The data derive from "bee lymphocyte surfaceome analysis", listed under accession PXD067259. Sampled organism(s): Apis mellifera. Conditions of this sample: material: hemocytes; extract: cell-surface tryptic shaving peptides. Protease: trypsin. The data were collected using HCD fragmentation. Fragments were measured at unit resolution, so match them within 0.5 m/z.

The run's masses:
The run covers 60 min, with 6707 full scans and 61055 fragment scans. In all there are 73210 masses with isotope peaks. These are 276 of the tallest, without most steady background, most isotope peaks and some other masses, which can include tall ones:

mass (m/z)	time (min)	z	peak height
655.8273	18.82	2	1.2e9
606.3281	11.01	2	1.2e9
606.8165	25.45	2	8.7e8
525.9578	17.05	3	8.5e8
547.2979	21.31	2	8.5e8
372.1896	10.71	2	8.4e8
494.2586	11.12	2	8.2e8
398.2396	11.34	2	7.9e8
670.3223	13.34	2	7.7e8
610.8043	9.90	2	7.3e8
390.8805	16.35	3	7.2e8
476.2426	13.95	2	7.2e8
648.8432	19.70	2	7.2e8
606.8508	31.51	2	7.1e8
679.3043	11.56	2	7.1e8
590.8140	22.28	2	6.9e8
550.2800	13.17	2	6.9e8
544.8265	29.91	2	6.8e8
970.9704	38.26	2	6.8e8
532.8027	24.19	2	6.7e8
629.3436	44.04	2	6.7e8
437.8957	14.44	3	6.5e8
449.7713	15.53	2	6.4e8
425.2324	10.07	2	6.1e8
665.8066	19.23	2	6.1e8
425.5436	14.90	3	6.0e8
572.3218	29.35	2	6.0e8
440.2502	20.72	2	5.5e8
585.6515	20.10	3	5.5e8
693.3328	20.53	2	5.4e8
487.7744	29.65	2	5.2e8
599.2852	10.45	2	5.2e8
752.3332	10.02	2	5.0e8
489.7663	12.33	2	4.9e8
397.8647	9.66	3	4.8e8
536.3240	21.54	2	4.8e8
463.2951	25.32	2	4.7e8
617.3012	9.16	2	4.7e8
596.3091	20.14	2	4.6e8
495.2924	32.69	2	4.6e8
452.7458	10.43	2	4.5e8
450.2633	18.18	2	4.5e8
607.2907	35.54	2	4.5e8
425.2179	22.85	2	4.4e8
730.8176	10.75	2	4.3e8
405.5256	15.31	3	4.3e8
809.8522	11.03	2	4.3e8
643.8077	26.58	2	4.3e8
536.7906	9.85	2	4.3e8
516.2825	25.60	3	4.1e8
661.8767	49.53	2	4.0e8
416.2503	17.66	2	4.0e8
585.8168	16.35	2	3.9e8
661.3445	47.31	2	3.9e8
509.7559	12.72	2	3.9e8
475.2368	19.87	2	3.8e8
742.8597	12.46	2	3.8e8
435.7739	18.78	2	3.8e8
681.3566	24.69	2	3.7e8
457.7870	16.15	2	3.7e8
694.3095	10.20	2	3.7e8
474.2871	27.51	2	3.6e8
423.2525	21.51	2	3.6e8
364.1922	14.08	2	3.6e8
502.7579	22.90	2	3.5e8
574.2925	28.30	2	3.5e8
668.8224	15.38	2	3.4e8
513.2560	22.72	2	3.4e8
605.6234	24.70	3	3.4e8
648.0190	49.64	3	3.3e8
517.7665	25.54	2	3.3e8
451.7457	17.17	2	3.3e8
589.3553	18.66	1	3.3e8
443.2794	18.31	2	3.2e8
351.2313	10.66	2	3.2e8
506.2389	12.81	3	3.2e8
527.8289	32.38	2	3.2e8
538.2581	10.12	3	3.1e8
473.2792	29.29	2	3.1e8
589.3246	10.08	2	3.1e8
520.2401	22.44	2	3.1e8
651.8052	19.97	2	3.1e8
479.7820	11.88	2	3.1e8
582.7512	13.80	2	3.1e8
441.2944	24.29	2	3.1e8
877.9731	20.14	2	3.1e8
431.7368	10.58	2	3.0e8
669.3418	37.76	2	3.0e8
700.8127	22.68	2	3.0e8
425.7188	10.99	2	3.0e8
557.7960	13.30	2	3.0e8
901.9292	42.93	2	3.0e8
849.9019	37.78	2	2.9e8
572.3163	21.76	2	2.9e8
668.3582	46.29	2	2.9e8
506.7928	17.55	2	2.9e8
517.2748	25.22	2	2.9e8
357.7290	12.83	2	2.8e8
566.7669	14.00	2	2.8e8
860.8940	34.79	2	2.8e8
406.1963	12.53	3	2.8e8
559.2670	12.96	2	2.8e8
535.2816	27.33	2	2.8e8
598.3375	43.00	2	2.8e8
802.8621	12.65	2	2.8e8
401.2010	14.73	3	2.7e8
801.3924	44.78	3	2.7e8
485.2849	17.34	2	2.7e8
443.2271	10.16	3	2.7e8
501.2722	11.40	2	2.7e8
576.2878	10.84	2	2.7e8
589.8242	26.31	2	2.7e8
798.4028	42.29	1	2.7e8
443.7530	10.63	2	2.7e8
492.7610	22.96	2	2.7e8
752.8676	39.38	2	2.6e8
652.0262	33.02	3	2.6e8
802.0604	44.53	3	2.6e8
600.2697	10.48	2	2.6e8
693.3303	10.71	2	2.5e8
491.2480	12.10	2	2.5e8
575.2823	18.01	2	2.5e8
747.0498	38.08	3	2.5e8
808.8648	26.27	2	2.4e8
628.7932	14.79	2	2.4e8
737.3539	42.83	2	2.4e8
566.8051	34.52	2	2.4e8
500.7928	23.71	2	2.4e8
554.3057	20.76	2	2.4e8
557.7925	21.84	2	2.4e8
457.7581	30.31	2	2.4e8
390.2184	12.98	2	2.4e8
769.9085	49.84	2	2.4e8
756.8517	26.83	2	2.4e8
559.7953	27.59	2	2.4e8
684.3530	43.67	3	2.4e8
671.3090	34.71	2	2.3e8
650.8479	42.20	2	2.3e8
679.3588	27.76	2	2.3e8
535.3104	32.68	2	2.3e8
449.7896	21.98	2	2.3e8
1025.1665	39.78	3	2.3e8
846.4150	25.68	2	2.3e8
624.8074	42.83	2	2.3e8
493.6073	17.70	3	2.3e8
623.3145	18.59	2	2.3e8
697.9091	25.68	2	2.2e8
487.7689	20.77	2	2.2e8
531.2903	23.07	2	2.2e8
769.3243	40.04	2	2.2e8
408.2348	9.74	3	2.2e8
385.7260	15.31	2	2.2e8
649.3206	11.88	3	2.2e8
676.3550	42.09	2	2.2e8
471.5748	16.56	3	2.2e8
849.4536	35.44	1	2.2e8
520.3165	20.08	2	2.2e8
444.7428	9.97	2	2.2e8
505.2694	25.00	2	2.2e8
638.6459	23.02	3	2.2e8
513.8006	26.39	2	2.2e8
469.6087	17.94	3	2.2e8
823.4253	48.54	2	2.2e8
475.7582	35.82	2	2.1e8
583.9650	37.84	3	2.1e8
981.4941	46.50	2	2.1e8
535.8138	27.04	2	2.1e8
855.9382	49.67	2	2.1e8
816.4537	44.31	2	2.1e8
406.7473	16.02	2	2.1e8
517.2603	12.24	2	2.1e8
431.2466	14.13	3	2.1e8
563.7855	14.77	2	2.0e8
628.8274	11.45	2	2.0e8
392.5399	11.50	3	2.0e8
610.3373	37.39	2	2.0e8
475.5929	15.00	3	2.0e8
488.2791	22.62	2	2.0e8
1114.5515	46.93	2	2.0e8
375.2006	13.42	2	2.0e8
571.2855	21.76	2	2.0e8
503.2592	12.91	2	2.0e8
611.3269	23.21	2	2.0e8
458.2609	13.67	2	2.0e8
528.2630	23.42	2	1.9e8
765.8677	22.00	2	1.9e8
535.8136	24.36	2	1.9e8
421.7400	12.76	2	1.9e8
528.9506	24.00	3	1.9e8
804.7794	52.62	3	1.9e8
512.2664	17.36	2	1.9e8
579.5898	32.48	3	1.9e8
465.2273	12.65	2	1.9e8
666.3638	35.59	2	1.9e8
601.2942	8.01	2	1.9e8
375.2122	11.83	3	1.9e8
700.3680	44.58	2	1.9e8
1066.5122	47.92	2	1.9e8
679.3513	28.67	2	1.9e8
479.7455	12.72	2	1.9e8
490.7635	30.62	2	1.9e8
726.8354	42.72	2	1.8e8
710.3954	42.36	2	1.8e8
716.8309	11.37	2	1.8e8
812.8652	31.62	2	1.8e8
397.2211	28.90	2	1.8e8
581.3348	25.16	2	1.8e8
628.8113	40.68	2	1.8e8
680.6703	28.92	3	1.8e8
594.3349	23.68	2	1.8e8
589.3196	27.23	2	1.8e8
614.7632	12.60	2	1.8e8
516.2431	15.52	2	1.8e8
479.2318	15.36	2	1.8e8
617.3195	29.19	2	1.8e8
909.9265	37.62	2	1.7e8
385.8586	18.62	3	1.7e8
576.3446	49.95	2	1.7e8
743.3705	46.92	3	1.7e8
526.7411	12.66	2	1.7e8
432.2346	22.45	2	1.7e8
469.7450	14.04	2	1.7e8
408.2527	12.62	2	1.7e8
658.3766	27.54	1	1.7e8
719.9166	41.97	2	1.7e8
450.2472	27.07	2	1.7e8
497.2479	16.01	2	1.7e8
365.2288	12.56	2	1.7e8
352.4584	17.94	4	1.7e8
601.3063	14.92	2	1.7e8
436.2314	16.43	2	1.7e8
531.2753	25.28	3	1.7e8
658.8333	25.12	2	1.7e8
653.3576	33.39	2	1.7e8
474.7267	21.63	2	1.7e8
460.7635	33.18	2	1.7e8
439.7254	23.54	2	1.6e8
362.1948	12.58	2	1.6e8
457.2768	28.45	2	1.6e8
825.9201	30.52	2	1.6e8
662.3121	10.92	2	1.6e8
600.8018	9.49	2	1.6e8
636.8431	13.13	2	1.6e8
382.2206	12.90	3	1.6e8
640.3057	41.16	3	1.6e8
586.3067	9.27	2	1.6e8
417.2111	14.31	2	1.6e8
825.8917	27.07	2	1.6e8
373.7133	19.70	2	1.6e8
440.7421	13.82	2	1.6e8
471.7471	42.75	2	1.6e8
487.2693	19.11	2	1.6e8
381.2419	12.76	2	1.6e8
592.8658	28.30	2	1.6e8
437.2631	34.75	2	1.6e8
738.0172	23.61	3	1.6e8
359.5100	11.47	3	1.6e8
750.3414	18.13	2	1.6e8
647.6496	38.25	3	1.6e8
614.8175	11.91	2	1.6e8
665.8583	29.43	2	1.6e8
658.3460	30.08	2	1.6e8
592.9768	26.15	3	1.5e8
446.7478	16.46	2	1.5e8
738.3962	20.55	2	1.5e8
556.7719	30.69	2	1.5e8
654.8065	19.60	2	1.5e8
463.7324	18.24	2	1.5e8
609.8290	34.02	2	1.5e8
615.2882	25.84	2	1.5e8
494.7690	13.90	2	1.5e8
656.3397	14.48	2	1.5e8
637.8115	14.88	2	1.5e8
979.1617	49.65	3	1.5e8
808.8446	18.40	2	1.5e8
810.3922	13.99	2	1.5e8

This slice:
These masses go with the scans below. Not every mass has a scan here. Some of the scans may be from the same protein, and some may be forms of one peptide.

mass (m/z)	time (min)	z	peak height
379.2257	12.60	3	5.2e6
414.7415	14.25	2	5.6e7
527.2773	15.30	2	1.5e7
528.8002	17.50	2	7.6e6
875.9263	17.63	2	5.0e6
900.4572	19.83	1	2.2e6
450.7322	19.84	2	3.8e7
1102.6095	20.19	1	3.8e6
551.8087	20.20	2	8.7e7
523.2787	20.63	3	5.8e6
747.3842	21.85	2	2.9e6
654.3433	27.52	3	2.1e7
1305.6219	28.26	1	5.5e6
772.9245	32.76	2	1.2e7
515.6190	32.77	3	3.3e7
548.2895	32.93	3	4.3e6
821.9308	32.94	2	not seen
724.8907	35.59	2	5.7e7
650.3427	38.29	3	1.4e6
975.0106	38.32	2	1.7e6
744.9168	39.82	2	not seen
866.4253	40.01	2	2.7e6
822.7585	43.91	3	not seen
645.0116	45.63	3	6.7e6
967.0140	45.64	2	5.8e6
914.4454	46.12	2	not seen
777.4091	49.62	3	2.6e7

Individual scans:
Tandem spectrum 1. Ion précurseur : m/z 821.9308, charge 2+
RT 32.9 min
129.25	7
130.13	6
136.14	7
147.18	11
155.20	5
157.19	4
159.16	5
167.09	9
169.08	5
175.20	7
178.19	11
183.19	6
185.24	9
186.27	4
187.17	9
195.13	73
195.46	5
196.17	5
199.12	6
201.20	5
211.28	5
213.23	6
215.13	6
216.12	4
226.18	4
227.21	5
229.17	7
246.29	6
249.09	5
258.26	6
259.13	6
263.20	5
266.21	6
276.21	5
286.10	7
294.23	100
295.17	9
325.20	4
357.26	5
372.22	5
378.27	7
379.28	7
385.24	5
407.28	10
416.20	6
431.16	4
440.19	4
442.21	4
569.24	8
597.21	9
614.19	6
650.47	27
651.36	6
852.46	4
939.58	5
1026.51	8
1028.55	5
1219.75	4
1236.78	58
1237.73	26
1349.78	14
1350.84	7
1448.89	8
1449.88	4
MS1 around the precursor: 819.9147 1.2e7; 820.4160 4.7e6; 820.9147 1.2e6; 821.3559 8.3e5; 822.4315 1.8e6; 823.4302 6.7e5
Peak identities:
* 175.20 = y1 +R
* 650.47 = y6
* 852.46 = y8 +SD
* 939.58 = y9 +S
* 1026.51 = y10 +S
* 1236.78 = y12 +PI
* 1349.78 = y13 +L
* 1448.89 = y14 +V
* 195.13 = b2 +GH
* 294.23 = b3 +V
* 407.28 = b4 +L
* 157.19 = y1-H2O
* 258.26 = y2-H2O
* 372.22 = y3-NH3
* 1219.75 = y12-NH3
* 178.19 = b2-NH3
* 167.09 = a2
* 266.21 = a3
* 651.36 = y6 13C
* 1237.73 = y12 13C
* 1350.84 = y13 13C
* 1449.88 = y14 13C
Peptide: GHVLPISSSDGGFLTR, very strong
Protein: 3-ketoacyl-CoA thiolase, mitochondrial (408291, A0A7M7R2I6)

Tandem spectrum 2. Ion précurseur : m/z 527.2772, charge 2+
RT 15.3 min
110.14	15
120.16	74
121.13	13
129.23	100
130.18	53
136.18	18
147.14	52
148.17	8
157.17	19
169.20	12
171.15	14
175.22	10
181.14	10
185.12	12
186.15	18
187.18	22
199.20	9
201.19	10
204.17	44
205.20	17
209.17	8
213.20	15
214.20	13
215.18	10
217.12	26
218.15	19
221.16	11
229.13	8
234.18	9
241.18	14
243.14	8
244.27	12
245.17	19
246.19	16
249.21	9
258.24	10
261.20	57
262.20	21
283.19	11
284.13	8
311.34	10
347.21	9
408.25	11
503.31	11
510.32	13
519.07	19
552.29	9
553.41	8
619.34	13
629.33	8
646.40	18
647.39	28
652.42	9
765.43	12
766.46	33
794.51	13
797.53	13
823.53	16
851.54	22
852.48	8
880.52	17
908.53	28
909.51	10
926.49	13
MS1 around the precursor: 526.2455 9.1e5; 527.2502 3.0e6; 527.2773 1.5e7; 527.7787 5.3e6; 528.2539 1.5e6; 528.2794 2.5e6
Peak identities:
* 147.14 = y1 +K
* 204.17 = y2 +G
* 261.20 = y3 +G
* 408.25 = y4 +F
* 552.29 = y6 +GS
* 258.24 = b2 +RT
* 646.40 = b6
* 186.15 = y2-H2O
* 187.18 = y2-NH3
* 243.14 = y3-H2O
* 241.18 = b2-NH3
* 629.33 = b6-NH3
* 129.23 = a1
* 120.16 = Imm-F
Peptide: RTPFGSFGGK, very strong
Protein: 3-ketoacyl-CoA thiolase, mitochondrial (408291, A0A7M7R2I6)

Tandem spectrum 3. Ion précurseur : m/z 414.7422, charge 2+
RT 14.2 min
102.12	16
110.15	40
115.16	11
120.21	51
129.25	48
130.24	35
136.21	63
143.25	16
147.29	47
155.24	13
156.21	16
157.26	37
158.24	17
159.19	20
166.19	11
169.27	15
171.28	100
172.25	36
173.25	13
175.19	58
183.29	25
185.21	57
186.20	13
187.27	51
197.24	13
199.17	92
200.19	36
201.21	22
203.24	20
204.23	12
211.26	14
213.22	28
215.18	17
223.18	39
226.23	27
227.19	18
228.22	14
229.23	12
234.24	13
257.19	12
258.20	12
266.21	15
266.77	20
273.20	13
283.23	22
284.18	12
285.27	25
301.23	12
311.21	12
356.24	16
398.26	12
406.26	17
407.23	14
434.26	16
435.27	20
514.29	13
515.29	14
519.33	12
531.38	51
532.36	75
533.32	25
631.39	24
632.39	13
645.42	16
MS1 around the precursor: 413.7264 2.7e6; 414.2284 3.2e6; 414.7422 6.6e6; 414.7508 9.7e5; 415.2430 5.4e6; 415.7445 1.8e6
Peak identities: -
Peptide: none found

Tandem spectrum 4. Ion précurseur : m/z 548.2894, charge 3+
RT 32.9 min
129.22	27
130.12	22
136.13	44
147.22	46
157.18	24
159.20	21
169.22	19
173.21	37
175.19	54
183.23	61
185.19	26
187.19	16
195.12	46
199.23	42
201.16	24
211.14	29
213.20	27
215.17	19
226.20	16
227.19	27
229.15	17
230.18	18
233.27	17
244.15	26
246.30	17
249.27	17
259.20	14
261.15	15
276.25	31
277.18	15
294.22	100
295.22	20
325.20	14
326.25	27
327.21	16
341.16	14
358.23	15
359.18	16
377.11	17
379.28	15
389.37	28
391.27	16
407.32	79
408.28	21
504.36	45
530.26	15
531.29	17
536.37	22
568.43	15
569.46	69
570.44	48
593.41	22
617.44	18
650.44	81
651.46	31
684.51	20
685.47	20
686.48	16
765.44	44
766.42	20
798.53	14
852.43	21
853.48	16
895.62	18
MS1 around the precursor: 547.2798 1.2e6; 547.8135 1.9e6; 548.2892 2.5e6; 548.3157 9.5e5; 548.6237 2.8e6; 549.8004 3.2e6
Same neutral mass as scan 1, at another charge and at about the same time. Recurring here: that scan's b2, b3, b4, y1, y6 and y8.
Peak identities:
* 175.19 = y1 +R
* 276.25 = y2 +T
* 389.37 = y3 +L
* 536.37 = y4 +F
* 593.41 = y5 +G
* 650.44 = y6 +G
* 765.44 = y7 +D
* 852.43 = y8 +S
* 195.12 = b2 +GH
* 294.22 = b3 +V
* 407.32 = b4 +L
* 504.36 = b5 +P
* 617.44 = b6 +I
* 684.51 = b14++
* 157.18 = y1-H2O
* 259.20 = y2-NH3
* 379.28 = a4
* 408.28 = b4 13C
* 651.46 = y6 13C
* 766.42 = y7 13C
Peptide: GHVLPISSSDGGFLTR, very strong
Protein: 3-ketoacyl-CoA thiolase, mitochondrial (408291, A0A7M7R2I6)

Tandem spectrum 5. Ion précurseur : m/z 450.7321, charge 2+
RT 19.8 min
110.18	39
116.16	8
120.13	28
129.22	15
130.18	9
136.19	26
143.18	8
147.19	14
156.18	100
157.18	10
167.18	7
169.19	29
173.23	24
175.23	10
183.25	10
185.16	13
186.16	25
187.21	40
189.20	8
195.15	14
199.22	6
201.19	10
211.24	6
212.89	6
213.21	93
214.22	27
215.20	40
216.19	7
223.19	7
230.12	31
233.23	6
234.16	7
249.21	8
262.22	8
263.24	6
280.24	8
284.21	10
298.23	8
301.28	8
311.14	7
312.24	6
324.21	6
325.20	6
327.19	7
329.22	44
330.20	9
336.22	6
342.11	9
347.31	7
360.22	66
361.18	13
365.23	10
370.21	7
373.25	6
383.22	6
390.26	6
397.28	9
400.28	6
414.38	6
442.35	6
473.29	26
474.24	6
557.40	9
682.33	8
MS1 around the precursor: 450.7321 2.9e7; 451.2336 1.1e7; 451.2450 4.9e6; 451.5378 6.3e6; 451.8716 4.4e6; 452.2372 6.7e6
Peak identities:
* 156.18 = y1 +H
* 213.21 = y2 +G
* 360.22 = y3 +F
* 473.29 = y4 +I
* 215.20 = b2 +VD
* 329.22 = b3 +N
* 195.15 = y2-H2O
* 311.14 = b3-H2O
* 187.21 = a2
* 301.28 = a3
* 400.28 = a4
* 110.18 = Imm-H
* 120.13 = Imm-F
* 361.18 = y3 13C
* 474.24 = y4 13C
Peptide: VDNVIFGH, very strong
Protein: 3-ketoacyl-CoA thiolase, mitochondrial (408291, A0A7M7R2I6)

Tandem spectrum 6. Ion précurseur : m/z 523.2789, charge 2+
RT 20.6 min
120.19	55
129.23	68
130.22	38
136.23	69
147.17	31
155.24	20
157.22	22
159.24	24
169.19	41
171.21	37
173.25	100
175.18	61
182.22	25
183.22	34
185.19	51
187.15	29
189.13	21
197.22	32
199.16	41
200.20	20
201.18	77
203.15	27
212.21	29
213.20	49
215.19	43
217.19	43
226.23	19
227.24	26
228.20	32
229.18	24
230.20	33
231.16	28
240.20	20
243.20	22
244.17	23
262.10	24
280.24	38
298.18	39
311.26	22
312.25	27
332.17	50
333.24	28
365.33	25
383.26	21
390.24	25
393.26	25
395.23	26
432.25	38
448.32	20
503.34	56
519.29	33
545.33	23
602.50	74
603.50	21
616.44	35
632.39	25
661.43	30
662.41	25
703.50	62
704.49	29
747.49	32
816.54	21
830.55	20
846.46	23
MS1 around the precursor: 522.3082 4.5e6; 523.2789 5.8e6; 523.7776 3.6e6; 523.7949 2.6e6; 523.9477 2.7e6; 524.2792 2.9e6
Peak identities: -
Peptide: no confident match

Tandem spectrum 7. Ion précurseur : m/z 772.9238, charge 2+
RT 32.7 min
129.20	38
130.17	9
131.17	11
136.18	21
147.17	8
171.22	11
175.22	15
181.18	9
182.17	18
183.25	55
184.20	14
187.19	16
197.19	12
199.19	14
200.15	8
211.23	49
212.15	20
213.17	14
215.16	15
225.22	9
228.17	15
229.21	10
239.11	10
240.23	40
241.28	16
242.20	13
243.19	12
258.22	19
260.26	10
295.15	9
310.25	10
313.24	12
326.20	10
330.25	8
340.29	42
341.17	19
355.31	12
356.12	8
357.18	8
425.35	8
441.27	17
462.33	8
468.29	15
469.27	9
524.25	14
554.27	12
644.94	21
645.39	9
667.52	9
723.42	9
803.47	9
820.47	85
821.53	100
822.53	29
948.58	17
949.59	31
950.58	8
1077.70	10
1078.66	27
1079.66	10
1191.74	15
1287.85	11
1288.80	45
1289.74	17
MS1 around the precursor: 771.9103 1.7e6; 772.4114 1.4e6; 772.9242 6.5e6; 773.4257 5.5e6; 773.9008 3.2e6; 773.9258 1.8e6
Peak identities:
* 175.22 = y1 +R
* 723.42 = y6
* 820.47 = y7 +P
* 948.58 = y8 +K
* 1077.70 = y9 +E
* 1287.85 = y11 +PL
* 258.22 = b3 +SGI
* 355.31 = b4 +P
* 468.29 = b5 +L
* 803.47 = y7-NH3
* 240.23 = b3-H2O
Peptide: SGIPLEKPSFSLNR, very strong
Protein: 3-ketoacyl-CoA thiolase, mitochondrial (408291, A0A7M7R2I6)

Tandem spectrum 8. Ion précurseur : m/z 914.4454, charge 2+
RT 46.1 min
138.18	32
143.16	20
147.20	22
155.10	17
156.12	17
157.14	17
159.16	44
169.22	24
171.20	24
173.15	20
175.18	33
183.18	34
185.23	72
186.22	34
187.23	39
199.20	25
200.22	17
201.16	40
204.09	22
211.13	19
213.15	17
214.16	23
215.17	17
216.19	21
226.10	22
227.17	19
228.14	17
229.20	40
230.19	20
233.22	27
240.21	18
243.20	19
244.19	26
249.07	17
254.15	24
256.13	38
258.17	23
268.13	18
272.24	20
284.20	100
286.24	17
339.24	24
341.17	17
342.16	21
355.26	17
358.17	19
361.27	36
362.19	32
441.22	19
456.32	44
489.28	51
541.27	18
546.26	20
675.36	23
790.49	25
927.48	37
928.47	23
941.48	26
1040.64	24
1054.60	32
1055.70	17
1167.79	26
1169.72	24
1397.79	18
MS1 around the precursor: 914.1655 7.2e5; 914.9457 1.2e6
Peak identities:
* 175.18 = y1 +R
* 489.28 = y4 +TVN
* 675.36 = y6 +AD
* 790.49 = y7 +D
* 927.48 = y8 +H
* 1040.64 = y9 +L
* 1169.72 = y10 +E
* 1397.79 = y12 +DI
* 185.23 = b2 +(ac)-AA
* 284.20 = b3 +V
* 546.26 = b5 +FD
* 272.24 = y2-NH3
* 256.13 = a3
* 928.47 = y8 13C
Peptide: (ac)-AAVFDIELHDADTVNR, very strong
Protein: Ribosomal protein S6 kinase (412419, A0A7M7IEC5)

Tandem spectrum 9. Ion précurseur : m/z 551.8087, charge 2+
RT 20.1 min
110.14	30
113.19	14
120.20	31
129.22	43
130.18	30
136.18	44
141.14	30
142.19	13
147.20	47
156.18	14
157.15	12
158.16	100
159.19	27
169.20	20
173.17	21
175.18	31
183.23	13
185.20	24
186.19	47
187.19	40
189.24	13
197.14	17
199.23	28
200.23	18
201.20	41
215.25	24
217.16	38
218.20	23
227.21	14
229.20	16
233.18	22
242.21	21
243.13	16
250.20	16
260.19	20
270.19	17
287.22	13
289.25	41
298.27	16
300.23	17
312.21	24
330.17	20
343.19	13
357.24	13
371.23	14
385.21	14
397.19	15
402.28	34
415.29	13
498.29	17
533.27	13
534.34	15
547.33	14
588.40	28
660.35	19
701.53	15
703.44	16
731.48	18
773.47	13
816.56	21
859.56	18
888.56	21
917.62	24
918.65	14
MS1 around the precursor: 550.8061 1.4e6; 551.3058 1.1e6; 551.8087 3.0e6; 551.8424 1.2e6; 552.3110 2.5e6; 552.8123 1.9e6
Peak identities:
* 147.20 = y1 +K
* 218.20 = y2 +A
* 289.25 = y3 +A
* 588.40 = y6 +SVI
* 701.53 = y7 +L
* 816.56 = y8 +D
* 917.62 = y9 +T
* 186.19 = b2 +NA
* 287.22 = b3 +T
* 129.22 = y1-H2O
* 201.20 = y2-NH3
* 169.20 = b2-NH3
* 270.19 = b3-NH3
* 385.21 = b4-NH3
* 498.29 = b5-NH3
* 158.16 = a2
* 402.28 = b4 or y4
* 918.65 = y9 13C
Peptide: NATDLSVIAAK, very strong
Protein: 3-ketoacyl-CoA thiolase, mitochondrial (408291, A0A7M7R2I6)

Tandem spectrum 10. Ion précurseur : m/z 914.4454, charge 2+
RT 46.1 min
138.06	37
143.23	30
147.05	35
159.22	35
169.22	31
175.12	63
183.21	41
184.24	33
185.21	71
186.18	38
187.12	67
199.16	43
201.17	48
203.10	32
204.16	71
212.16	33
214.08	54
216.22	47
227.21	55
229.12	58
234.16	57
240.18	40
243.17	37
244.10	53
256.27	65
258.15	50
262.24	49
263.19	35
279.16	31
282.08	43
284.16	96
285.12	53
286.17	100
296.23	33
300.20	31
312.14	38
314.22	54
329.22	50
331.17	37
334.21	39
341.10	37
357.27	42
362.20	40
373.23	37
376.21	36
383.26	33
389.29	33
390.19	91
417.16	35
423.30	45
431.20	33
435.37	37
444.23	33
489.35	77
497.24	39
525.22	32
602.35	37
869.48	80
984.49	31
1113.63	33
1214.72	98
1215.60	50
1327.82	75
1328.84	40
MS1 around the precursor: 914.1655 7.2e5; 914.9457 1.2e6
Same precursor as scan 8 and at about the same time. The peaks in common include scan 8's b2, b3, y1 and y4.
Peak identities:
* 175.12 = y1 +R
* 489.35 = y4 +TVN
* 185.21 = b2 +(ac)-AA
* 284.16 = b3 +V
* 431.20 = b4 +F
* 256.27 = a3
Peptide: (ac)-AAVFDIELHDADTVNR, weak
Protein: Ribosomal protein S6 kinase (412419, A0A7M7IEC5), if the peptide is right

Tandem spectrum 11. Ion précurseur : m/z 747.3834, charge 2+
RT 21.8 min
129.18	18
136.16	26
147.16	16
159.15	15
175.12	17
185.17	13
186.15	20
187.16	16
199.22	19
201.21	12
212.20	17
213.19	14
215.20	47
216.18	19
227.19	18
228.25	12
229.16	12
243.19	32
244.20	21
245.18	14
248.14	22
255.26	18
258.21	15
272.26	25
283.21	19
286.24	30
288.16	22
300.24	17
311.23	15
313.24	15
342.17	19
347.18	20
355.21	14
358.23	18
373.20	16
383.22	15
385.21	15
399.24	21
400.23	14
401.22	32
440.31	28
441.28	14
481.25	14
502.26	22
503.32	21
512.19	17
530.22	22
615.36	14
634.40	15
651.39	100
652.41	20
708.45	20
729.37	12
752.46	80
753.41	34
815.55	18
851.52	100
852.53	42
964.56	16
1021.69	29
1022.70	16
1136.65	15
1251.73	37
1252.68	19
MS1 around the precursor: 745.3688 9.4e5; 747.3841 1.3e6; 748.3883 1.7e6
Peak identities:
* 175.12 = y1 +R
* 272.26 = y2 +P
* 440.31 = y4 +PA
* 651.39 = y6 +PN
* 752.46 = y7 +T
* 851.52 = y8 +V
* 964.56 = y9 +L
* 1021.69 = y10 +G
* 1136.65 = y11 +D
* 1251.73 = y12 +D
* 243.19 = b2 +IE
* 358.23 = b3 +D
* 530.22 = b5 +DG
* 634.40 = y6-NH3
* 512.19 = b5-H2O
* 215.20 = a2
* 502.26 = a5
* 615.36 = a6
* 652.41 = y6 13C
* 753.41 = y7 13C
* 852.53 = y8 13C
* 1022.70 = y10 13C
* 1252.68 = y12 13C
Peptide: IEDDGLVTPNPAPR, very strong
Protein: Alpha-methylacyl-CoA racemase (412341, A0A7M7TFH0)

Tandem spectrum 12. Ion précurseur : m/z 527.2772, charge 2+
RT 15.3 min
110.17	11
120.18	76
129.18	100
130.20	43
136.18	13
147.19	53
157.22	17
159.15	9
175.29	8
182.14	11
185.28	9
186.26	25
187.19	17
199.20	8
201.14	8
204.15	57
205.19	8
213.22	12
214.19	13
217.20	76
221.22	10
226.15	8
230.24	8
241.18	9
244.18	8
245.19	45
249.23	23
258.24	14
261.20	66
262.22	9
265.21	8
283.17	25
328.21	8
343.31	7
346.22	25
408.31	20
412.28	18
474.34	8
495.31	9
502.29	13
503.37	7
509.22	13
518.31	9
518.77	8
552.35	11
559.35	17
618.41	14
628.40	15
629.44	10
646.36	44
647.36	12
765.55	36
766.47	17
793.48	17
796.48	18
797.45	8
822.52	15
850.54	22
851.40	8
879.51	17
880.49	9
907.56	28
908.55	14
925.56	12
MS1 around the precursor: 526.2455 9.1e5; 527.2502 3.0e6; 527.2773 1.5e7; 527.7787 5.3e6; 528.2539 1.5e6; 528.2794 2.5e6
Same precursor as scan 2 and at about the same time. Recurring here: that scan's b2, b6, y1, y2, y3, y4 and y6.
Peak identities:
* 147.19 = y1 +K
* 204.15 = y2 +G
* 261.20 = y3 +G
* 408.31 = y4 +F
* 495.31 = y5 +S
* 552.35 = y6 +G
* 796.48 = y8 +PF
* 258.24 = b2 +RT
* 502.29 = b4 +PF
* 559.35 = b5 +G
* 646.36 = b6 +S
* 793.48 = b7 +F
* 850.54 = b8 +G
* 907.56 = b9 +G
* 186.26 = y2-H2O
* 244.18 = y3-NH3
* 241.18 = b2-NH3
* 628.40 = b6-H2O
* 230.24 = a2
* 474.34 = a4
* 618.41 = a6
* 822.52 = a8
* 129.18 = a1 or y1-H2O
* 879.51 = y9-H2O or a9
* 518.31 = parent-H2O++
* 120.18 = Imm-F
* 647.36 = b6 13C
* 797.45 = y8 13C
* 851.40 = b8 13C
* 908.55 = b9 13C
Peptide: RTPFGSFGGK, very strong
Protein: 3-ketoacyl-CoA thiolase, mitochondrial (408291, A0A7M7R2I6)

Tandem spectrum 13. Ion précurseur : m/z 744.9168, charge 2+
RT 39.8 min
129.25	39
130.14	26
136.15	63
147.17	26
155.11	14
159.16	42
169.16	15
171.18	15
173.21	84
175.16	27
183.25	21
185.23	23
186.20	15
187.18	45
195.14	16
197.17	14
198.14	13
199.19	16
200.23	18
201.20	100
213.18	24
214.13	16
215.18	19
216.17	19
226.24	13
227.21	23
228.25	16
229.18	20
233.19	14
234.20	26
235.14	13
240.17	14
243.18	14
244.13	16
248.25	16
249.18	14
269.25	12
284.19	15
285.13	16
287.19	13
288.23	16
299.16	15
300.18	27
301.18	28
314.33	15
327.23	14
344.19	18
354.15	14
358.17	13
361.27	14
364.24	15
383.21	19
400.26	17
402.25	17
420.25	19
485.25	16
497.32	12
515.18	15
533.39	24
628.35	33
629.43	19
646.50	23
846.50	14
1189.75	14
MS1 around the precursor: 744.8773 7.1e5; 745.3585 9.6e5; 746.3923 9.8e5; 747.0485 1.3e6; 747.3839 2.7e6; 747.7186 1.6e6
Peak identities:
* 147.17 = y1 +K
* 234.20 = y2 +S
* 420.25 = y4 +GE
* 533.39 = y5 +L
* 646.50 = y6 +L
* 846.50 = y8 +SI
* 1189.75 = y12
* 201.20 = b2 +SI
* 300.18 = b3 +V
* 129.25 = y1-H2O
* 216.17 = y2-H2O
* 402.25 = y4-H2O
* 183.25 = b2-H2O
* 497.32 = b6-H2O
* 173.21 = a2
Peptide: SIVSGAQSILLGESK, very strong
Protein: 3-ketoacyl-CoA thiolase, mitochondrial (408291, A0A7M7R2I6)

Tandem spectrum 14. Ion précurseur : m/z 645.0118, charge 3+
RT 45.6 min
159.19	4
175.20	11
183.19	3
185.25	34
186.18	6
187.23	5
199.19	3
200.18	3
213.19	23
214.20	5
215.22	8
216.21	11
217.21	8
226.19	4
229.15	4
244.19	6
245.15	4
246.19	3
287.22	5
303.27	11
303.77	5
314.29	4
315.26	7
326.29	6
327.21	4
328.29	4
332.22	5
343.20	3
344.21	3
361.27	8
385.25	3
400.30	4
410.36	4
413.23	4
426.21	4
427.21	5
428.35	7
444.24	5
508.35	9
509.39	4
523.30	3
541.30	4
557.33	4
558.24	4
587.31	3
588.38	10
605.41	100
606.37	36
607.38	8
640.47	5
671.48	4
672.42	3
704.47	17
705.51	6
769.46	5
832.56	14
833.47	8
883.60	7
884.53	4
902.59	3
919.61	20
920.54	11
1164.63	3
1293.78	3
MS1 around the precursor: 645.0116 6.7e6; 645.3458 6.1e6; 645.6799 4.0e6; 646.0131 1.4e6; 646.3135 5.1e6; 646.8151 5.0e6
Peak identities:
* 175.20 = y1 +R
* 361.27 = y3 +SV
* 508.35 = y4 +F
* 605.41 = y5 +P
* 303.27 = y5++
* 704.47 = y6 +V
* 832.56 = y7 +Q
* 919.61 = y8 +S
* 1164.63 = y10 +NM
* 1293.78 = y11 +E
* 213.19 = b2 +IV
* 326.29 = b3 +L
* 541.30 = b6 +TGG
* 640.47 = b7 +V
* 769.46 = b8 +E
* 883.60 = b9 +N
* 588.38 = y5-NH3
* 185.25 = a2
* 606.37 = y5 13C
* 705.51 = y6 13C
* 833.47 = y7 13C
* 884.53 = b9 13C
* 920.54 = y8 13C
Peptide: IVLTGGVENMSQVPFSVR, very strong
Protein: 3-ketoacyl-CoA thiolase, mitochondrial (408291, A0A7M7R2I6)

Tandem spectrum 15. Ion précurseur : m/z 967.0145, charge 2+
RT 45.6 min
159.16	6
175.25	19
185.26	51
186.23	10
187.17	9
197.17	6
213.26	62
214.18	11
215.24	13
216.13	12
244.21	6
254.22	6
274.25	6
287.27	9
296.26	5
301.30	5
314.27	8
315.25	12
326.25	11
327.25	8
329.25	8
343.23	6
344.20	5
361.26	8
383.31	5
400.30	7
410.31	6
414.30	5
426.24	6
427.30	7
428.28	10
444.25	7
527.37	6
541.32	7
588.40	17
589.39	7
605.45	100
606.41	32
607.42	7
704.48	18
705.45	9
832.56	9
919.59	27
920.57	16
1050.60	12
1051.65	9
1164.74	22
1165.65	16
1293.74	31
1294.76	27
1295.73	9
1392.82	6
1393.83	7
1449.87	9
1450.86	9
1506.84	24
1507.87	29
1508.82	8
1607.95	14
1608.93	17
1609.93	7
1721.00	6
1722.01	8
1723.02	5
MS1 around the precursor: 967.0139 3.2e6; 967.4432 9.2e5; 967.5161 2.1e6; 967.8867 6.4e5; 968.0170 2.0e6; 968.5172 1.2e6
Same neutral mass as scan 14, at another charge and at about the same time. The peaks in common include that scan's y1, y3, y5, y6, y7, y8, y10 and y11.
Peak identities:
* 175.25 = y1 +R
* 274.25 = y2 +V
* 361.26 = y3 +S
* 605.45 = y5 +PF
* 704.48 = y6 +V
* 832.56 = y7 +Q
* 919.59 = y8 +S
* 1050.60 = y9 +M
* 1164.74 = y10 +N
* 1293.74 = y11 +E
* 1392.82 = y12 +V
* 1449.87 = y13 +G
* 1506.84 = y14 +G
* 1607.95 = y15 +T
* 1721.00 = y16 +L
* 213.26 = b2 +IV
* 326.25 = b3 +L
* 427.30 = b4 +T
* 541.32 = b6 +GG
* 343.23 = y3-H2O
* 588.40 = y5-NH3
* 185.26 = a2
* 589.39 = y5-NH3 13C
* 606.41 = y5 13C
* 705.45 = y6 13C
* 920.57 = y8 13C
* 1051.65 = y9 13C
* 1165.65 = y10 13C
* 1294.76 = y11 13C
* 1393.83 = y12 13C
* 1450.86 = y13 13C
* 1608.93 = y15 13C
* 1722.01 = y16 13C
Peptide: IVLTGGVENMSQVPFSVR, very strong
Protein: 3-ketoacyl-CoA thiolase, mitochondrial (408291, A0A7M7R2I6)

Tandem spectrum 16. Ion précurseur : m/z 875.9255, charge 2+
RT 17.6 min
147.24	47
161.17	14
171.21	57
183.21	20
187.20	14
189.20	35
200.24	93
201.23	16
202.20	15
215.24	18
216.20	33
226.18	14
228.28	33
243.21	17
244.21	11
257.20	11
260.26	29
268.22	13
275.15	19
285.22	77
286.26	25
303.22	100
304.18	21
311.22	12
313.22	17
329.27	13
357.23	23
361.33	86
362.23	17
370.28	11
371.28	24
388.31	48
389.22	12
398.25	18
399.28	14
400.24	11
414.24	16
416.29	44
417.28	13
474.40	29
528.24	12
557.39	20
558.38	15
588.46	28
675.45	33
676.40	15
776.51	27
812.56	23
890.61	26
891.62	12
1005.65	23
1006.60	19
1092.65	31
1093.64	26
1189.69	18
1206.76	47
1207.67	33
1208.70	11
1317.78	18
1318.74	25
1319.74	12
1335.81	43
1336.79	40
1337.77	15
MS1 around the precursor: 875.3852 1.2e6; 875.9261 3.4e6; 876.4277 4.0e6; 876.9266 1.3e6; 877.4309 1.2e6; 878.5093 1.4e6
Peak identities:
* 147.24 = y1 +K
* 260.26 = y2 +L
* 361.33 = y3 +T
* 474.40 = y4 +I
* 588.46 = y5 +N
* 675.45 = y6 +S
* 776.51 = y7 +T
* 890.61 = y8 +N
* 1005.65 = y9 +D
* 1092.65 = y10 +S
* 1206.76 = y11 +N
* 1335.81 = y12 +E
* 189.20 = b2 +ST
* 303.22 = b3 +N
* 416.29 = b4 +I
* 243.21 = y2-NH3
* 1189.69 = y11-NH3
* 1318.74 = y12-NH3
* 171.21 = b2-H2O
* 285.22 = b3-H2O
* 398.25 = b4-H2O
* 528.24 = b5-NH3
* 161.17 = a2
* 275.15 = a3
* 388.31 = a4
* 362.23 = y3 13C
* 417.28 = b4 13C
* 676.40 = y6 13C
* 891.62 = y8 13C
* 1006.60 = y9 13C
* 1093.64 = y10 13C
* 1207.67 = y11 13C
* 1319.74 = y12-NH3 13C
* 1336.79 = y12 13C
Peptide: STNIENSDNTSNITLK, very strong
Protein: Small ribosomal subunit protein uS10m (LOC409129, A0A7M7TEY7)

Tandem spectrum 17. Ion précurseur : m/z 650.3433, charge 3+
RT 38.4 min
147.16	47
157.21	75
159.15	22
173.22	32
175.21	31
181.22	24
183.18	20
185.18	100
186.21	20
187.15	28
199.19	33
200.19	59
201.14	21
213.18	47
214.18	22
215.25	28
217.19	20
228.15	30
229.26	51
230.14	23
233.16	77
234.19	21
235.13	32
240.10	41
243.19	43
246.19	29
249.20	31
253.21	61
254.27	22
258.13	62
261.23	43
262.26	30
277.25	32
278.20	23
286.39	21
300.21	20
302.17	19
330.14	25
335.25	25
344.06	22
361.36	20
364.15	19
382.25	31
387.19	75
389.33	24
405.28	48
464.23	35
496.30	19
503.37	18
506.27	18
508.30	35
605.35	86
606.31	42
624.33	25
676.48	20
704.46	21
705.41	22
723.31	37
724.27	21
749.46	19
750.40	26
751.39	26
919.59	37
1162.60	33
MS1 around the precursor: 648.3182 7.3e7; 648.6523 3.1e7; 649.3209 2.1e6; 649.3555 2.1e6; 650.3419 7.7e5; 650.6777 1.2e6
Relative to scan 15, this peptide measures about 15.99 Da heavier. The peaks in common include that scan's b2, y1, y3, y5, y6 and y8.
Peak identities:
* 175.21 = y1 +R
* 361.36 = y3 +SV
* 181.22 = y3++
* 508.30 = y4 +F
* 605.35 = y5 +P
* 704.46 = y6 +V
* 919.59 = y8 +SQ
* 213.18 = b2 +IV
* 157.21 = y1-H2O
* 185.18 = a2
* 606.31 = y5 13C
Peptide: IVLTGGVENM(ox)SQVPFSVR, strong
Protein: 3-ketoacyl-CoA thiolase, mitochondrial (408291, A0A7M7R2I6)

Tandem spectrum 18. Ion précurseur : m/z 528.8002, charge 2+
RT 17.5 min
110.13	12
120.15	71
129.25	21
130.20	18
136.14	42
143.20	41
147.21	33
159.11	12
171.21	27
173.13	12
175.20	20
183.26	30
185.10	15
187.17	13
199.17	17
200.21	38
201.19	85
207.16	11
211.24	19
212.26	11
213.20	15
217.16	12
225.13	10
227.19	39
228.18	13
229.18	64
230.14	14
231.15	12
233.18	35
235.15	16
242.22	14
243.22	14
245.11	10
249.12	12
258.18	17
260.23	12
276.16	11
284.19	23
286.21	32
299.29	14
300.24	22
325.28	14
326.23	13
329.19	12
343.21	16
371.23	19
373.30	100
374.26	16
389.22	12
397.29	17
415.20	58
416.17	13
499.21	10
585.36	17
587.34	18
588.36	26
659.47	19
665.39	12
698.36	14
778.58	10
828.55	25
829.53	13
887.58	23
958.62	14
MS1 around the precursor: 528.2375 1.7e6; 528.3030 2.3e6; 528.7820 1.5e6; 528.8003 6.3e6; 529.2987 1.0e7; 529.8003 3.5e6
Peak identities:
* 147.21 = y1 +K
* 276.16 = y2 +E
* 373.30 = y3 +P
* 587.34 = y5 +TL
* 828.55 = y7 +LQ
* 415.20 = y7++
* 229.18 = b2 +VE
* 129.25 = y1-H2O
* 258.18 = y2-H2O
* 211.24 = b2-H2O
* 201.19 = a2
* 374.26 = y3 13C
* 829.53 = y7 13C
Peptide: VELQTLPEK, very strong
Protein: Small ribosomal subunit protein uS10m (LOC409129, A0A7M7TEY7)

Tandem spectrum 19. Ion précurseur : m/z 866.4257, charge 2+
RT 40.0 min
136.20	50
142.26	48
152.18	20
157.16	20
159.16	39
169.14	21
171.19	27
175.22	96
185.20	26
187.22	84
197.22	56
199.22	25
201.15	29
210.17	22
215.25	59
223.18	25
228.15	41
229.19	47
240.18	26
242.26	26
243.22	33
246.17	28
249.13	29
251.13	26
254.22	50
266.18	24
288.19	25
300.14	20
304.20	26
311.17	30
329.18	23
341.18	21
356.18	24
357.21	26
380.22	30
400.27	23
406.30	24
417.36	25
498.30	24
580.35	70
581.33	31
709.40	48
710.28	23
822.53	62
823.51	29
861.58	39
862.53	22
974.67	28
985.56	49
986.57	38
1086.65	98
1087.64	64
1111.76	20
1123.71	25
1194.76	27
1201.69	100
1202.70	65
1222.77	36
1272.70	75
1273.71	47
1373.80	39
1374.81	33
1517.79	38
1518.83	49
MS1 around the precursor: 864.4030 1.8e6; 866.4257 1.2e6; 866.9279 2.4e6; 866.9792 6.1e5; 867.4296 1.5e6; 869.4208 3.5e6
Peak identities:
* 175.22 = y1 +R
* 304.20 = y2 +E
* 417.36 = y3 +I
* 580.35 = y4 +Y
* 709.40 = y5 +E
* 822.53 = y6 +L
* 985.56 = y7 +Y
* 1086.65 = y8 +T
* 1201.69 = y9 +D
* 1272.70 = y10 +A
* 1373.80 = y11 +T
* 1517.79 = y13 +GS
* 215.25 = b2 +LT
* 157.16 = y1-H2O
* 400.27 = y3-NH3
* 197.22 = b2-H2O
* 254.22 = b3-H2O
* 341.18 = b4-H2O
* 187.22 = a2
* 136.20 = Imm-Y
* 581.33 = y4 13C
* 710.28 = y5 13C
* 823.51 = y6 13C
* 986.57 = y7 13C
* 1087.64 = y8 13C
* 1202.70 = y9 13C
* 1273.71 = y10 13C
* 1374.81 = y11 13C
Peptide: LTGSTADTYLEYIER, very strong
Protein: Small ribosomal subunit protein uS10m (LOC409129, A0A7M7TEY7)

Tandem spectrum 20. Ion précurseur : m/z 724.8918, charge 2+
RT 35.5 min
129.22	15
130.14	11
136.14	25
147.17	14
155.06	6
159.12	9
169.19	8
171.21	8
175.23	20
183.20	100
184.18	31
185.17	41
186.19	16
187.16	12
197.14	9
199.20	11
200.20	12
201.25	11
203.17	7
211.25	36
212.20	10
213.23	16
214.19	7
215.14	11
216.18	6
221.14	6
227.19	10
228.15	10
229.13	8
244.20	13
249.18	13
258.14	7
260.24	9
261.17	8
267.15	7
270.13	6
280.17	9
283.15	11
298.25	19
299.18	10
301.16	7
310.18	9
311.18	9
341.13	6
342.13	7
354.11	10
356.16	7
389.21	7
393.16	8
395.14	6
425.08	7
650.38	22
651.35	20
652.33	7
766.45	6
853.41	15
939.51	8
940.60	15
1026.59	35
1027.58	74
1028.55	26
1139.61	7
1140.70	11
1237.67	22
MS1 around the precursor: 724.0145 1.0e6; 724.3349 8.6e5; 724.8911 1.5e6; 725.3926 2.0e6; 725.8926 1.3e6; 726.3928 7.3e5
Against scan 4, the neutral mass is about 194.08 Da lighter. Shared peaks include scan 4's y1, y3 and y6. Moved by the same mass: that scan's b4 to 213.23 (b2 here), b5 to 310.18 (b3 here).
Peak identities:
* 175.23 = y1 +R
* 389.21 = y3 +LT
* 650.38 = y6 +GGF
* 939.51 = y9 +SSD
* 1026.59 = y10 +S
* 1139.61 = y11 +I
* 213.23 = b2 +VL
* 310.18 = b3 +P
* 258.14 = y2-H2O
* 185.17 = a2
Peptide: VLPISSSDGGFLTR, strong
Protein: 3-ketoacyl-CoA thiolase, mitochondrial (408291, A0A7M7R2I6)

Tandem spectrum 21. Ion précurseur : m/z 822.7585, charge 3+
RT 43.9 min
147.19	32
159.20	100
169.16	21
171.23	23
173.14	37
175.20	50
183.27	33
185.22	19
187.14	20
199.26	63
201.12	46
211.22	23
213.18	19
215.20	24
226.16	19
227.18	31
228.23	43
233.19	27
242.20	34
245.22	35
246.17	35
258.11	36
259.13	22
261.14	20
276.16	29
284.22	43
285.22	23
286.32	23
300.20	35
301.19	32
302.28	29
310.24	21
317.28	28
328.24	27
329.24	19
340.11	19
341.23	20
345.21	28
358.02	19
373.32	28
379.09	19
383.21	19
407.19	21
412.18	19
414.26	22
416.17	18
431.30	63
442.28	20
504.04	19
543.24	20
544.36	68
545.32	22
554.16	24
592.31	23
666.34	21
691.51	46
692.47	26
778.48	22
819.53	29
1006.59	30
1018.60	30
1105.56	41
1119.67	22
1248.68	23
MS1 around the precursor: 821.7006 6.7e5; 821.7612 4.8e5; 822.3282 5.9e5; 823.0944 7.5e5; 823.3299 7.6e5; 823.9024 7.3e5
Peak identities: -
Peptide: not identified

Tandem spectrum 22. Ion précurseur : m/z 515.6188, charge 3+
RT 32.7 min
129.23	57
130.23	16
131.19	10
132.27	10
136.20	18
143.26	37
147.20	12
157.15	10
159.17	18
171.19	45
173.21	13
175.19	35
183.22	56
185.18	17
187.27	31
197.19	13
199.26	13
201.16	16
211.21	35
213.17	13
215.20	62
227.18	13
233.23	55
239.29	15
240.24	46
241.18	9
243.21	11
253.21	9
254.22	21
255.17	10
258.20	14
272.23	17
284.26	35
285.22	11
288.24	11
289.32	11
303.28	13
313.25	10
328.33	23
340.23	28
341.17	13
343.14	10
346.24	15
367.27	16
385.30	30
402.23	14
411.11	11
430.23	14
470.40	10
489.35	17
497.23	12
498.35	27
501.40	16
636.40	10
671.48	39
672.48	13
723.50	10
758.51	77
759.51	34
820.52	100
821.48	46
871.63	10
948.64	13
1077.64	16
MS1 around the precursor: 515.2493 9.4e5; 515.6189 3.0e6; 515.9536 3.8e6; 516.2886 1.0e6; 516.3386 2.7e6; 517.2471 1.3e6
Same neutral mass as scan 7, at another charge and at about the same time. Shared peaks include that scan's b3, y1, y6, y7, y8 and y9.
Peak identities:
* 175.19 = y1 +R
* 402.23 = y3 +LN
* 489.35 = y4 +S
* 636.40 = y5 +F
* 723.50 = y6 +S
* 820.52 = y7 +P
* 411.11 = y7++
* 948.64 = y8 +K
* 1077.64 = y9 +E
* 430.23 = y11+++ +PL
* 258.20 = b3 +SGI
* 157.15 = y1-H2O
* 272.23 = y2-NH3
* 240.24 = b3-H2O
* 821.48 = y7 13C
Peptide: SGIPLEKPSFSLNR, very strong
Protein: 3-ketoacyl-CoA thiolase, mitochondrial (408291, A0A7M7R2I6)

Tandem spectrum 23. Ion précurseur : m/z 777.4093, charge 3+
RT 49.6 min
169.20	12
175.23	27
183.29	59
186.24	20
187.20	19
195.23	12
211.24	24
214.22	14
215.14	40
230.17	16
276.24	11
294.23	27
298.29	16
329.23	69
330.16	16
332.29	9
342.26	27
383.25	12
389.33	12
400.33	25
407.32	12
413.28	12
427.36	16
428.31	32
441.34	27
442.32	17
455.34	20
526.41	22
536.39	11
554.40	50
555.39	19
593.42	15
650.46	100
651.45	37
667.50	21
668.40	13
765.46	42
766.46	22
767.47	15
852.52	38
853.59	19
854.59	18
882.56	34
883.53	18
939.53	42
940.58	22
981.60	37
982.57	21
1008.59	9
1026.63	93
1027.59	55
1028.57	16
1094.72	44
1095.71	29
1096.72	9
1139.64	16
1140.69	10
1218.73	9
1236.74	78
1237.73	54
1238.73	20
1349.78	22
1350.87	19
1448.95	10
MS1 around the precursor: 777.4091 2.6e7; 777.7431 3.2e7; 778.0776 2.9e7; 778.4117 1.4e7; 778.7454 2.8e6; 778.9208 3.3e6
Compared with scan 1, this peptide measures about 687.36 Da heavier. Shared peaks include that scan's y1, y6, y8, y9, y10, y12, y13 and y14. Moved by the same mass: that scan's b2 to 882.56 (b8 here), b3 to 981.60 (b9 here), b4 to 1094.72 (b10 here).
Peak identities:
* 175.23 = y1 +R
* 276.24 = y2 +T
* 389.33 = y3 +L
* 195.23 = y3++
* 536.39 = y4 +F
* 593.42 = y5 +G
* 650.46 = y6 +G
* 765.46 = y7 +D
* 383.25 = y7++
* 852.52 = y8 +S
* 939.53 = y9 +S
* 1026.63 = y10 +S
* 1139.64 = y11 +I
* 1236.74 = y12 +P
* 1349.78 = y13 +L
* 1448.95 = y14 +V
* 215.14 = b2 +VD
* 329.23 = b3 +N
* 428.31 = b4 +V
* 882.56 = b8
* 981.60 = b9 +V
* 1094.72 = b10 +L
* 1008.59 = y10-H2O
* 1218.73 = y12-H2O
* 400.33 = a4
* 651.45 = y6 13C
* 766.46 = y7 13C
* 853.59 = y8 13C
* 883.53 = b8 13C
* 940.58 = y9 13C
* 982.57 = b9 13C
* 1027.59 = y10 13C
* 1095.71 = b10 13C
* 1140.69 = y11 13C
* 1237.73 = y12 13C
* 1350.87 = y13 13C
Peptide: VDNVIFGHVLPISSSDGGFLTR, very strong
Protein: 3-ketoacyl-CoA thiolase, mitochondrial (408291, A0A7M7R2I6)

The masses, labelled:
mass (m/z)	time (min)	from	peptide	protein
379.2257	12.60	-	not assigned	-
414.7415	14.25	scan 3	not assigned	-
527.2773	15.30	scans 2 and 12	RTPFGSFGGK	3-ketoacyl-CoA thiolase, mitochondrial (A0A7M7R2I6)
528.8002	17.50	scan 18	VELQTLPEK	Small ribosomal subunit protein uS10m (A0A7M7TEY7)
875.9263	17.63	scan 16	STNIENSDNTSNITLK	Small ribosomal subunit protein uS10m (A0A7M7TEY7)
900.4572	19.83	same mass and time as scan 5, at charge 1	VDNVIFGH	3-ketoacyl-CoA thiolase, mitochondrial (A0A7M7R2I6)
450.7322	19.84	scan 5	VDNVIFGH	3-ketoacyl-CoA thiolase, mitochondrial (A0A7M7R2I6)
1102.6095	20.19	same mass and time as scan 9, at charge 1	NATDLSVIAAK	3-ketoacyl-CoA thiolase, mitochondrial (A0A7M7R2I6)
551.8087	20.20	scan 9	NATDLSVIAAK	3-ketoacyl-CoA thiolase, mitochondrial (A0A7M7R2I6)
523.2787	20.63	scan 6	not assigned	-
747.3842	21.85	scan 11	IEDDGLVTPNPAPR	Alpha-methylacyl-CoA racemase (A0A7M7TFH0)
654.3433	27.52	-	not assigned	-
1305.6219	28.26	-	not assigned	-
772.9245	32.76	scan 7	SGIPLEKPSFSLNR	3-ketoacyl-CoA thiolase, mitochondrial (A0A7M7R2I6)
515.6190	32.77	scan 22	SGIPLEKPSFSLNR	3-ketoacyl-CoA thiolase, mitochondrial (A0A7M7R2I6)
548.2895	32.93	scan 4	GHVLPISSSDGGFLTR	3-ketoacyl-CoA thiolase, mitochondrial (A0A7M7R2I6)
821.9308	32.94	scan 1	GHVLPISSSDGGFLTR	3-ketoacyl-CoA thiolase, mitochondrial (A0A7M7R2I6)
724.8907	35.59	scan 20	VLPISSSDGGFLTR	3-ketoacyl-CoA thiolase, mitochondrial (A0A7M7R2I6)
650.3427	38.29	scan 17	IVLTGGVENM(ox)SQVPFSVR	3-ketoacyl-CoA thiolase, mitochondrial (A0A7M7R2I6)
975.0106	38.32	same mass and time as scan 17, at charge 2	IVLTGGVENM(ox)SQVPFSVR	3-ketoacyl-CoA thiolase, mitochondrial (A0A7M7R2I6)
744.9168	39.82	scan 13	SIVSGAQSILLGESK	3-ketoacyl-CoA thiolase, mitochondrial (A0A7M7R2I6)
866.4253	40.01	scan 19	LTGSTADTYLEYIER	Small ribosomal subunit protein uS10m (A0A7M7TEY7)
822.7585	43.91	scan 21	not assigned	-
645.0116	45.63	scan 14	IVLTGGVENMSQVPFSVR	3-ketoacyl-CoA thiolase, mitochondrial (A0A7M7R2I6)
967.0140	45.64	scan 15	IVLTGGVENMSQVPFSVR	3-ketoacyl-CoA thiolase, mitochondrial (A0A7M7R2I6)
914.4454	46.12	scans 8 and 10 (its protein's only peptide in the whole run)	(ac)-AAVFDIELHDADTVNR	Ribosomal protein S6 kinase (A0A7M7IEC5) (rests on one peptide)
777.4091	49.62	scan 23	VDNVIFGHVLPISSSDGGFLTR	3-ketoacyl-CoA thiolase, mitochondrial (A0A7M7R2I6)

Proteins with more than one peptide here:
- Scans 1, 2, 4, 5, 7, 9, 12, 13, 14, 15, 17, 20, 22 and 23: 9 peptides of 3-ketoacyl-CoA thiolase, mitochondrial (408291, A0A7M7R2I6). These scans cover residues 15-24, 29-39, 52-73, 79-92 and 100-132 of its 399 residues.
- Scans 16, 18 and 19: 3 peptides of Small ribosomal subunit protein uS10m (LOC409129, A0A7M7TEY7). These scans cover residues 35-50, 172-186 and 199-207 of its 214 residues.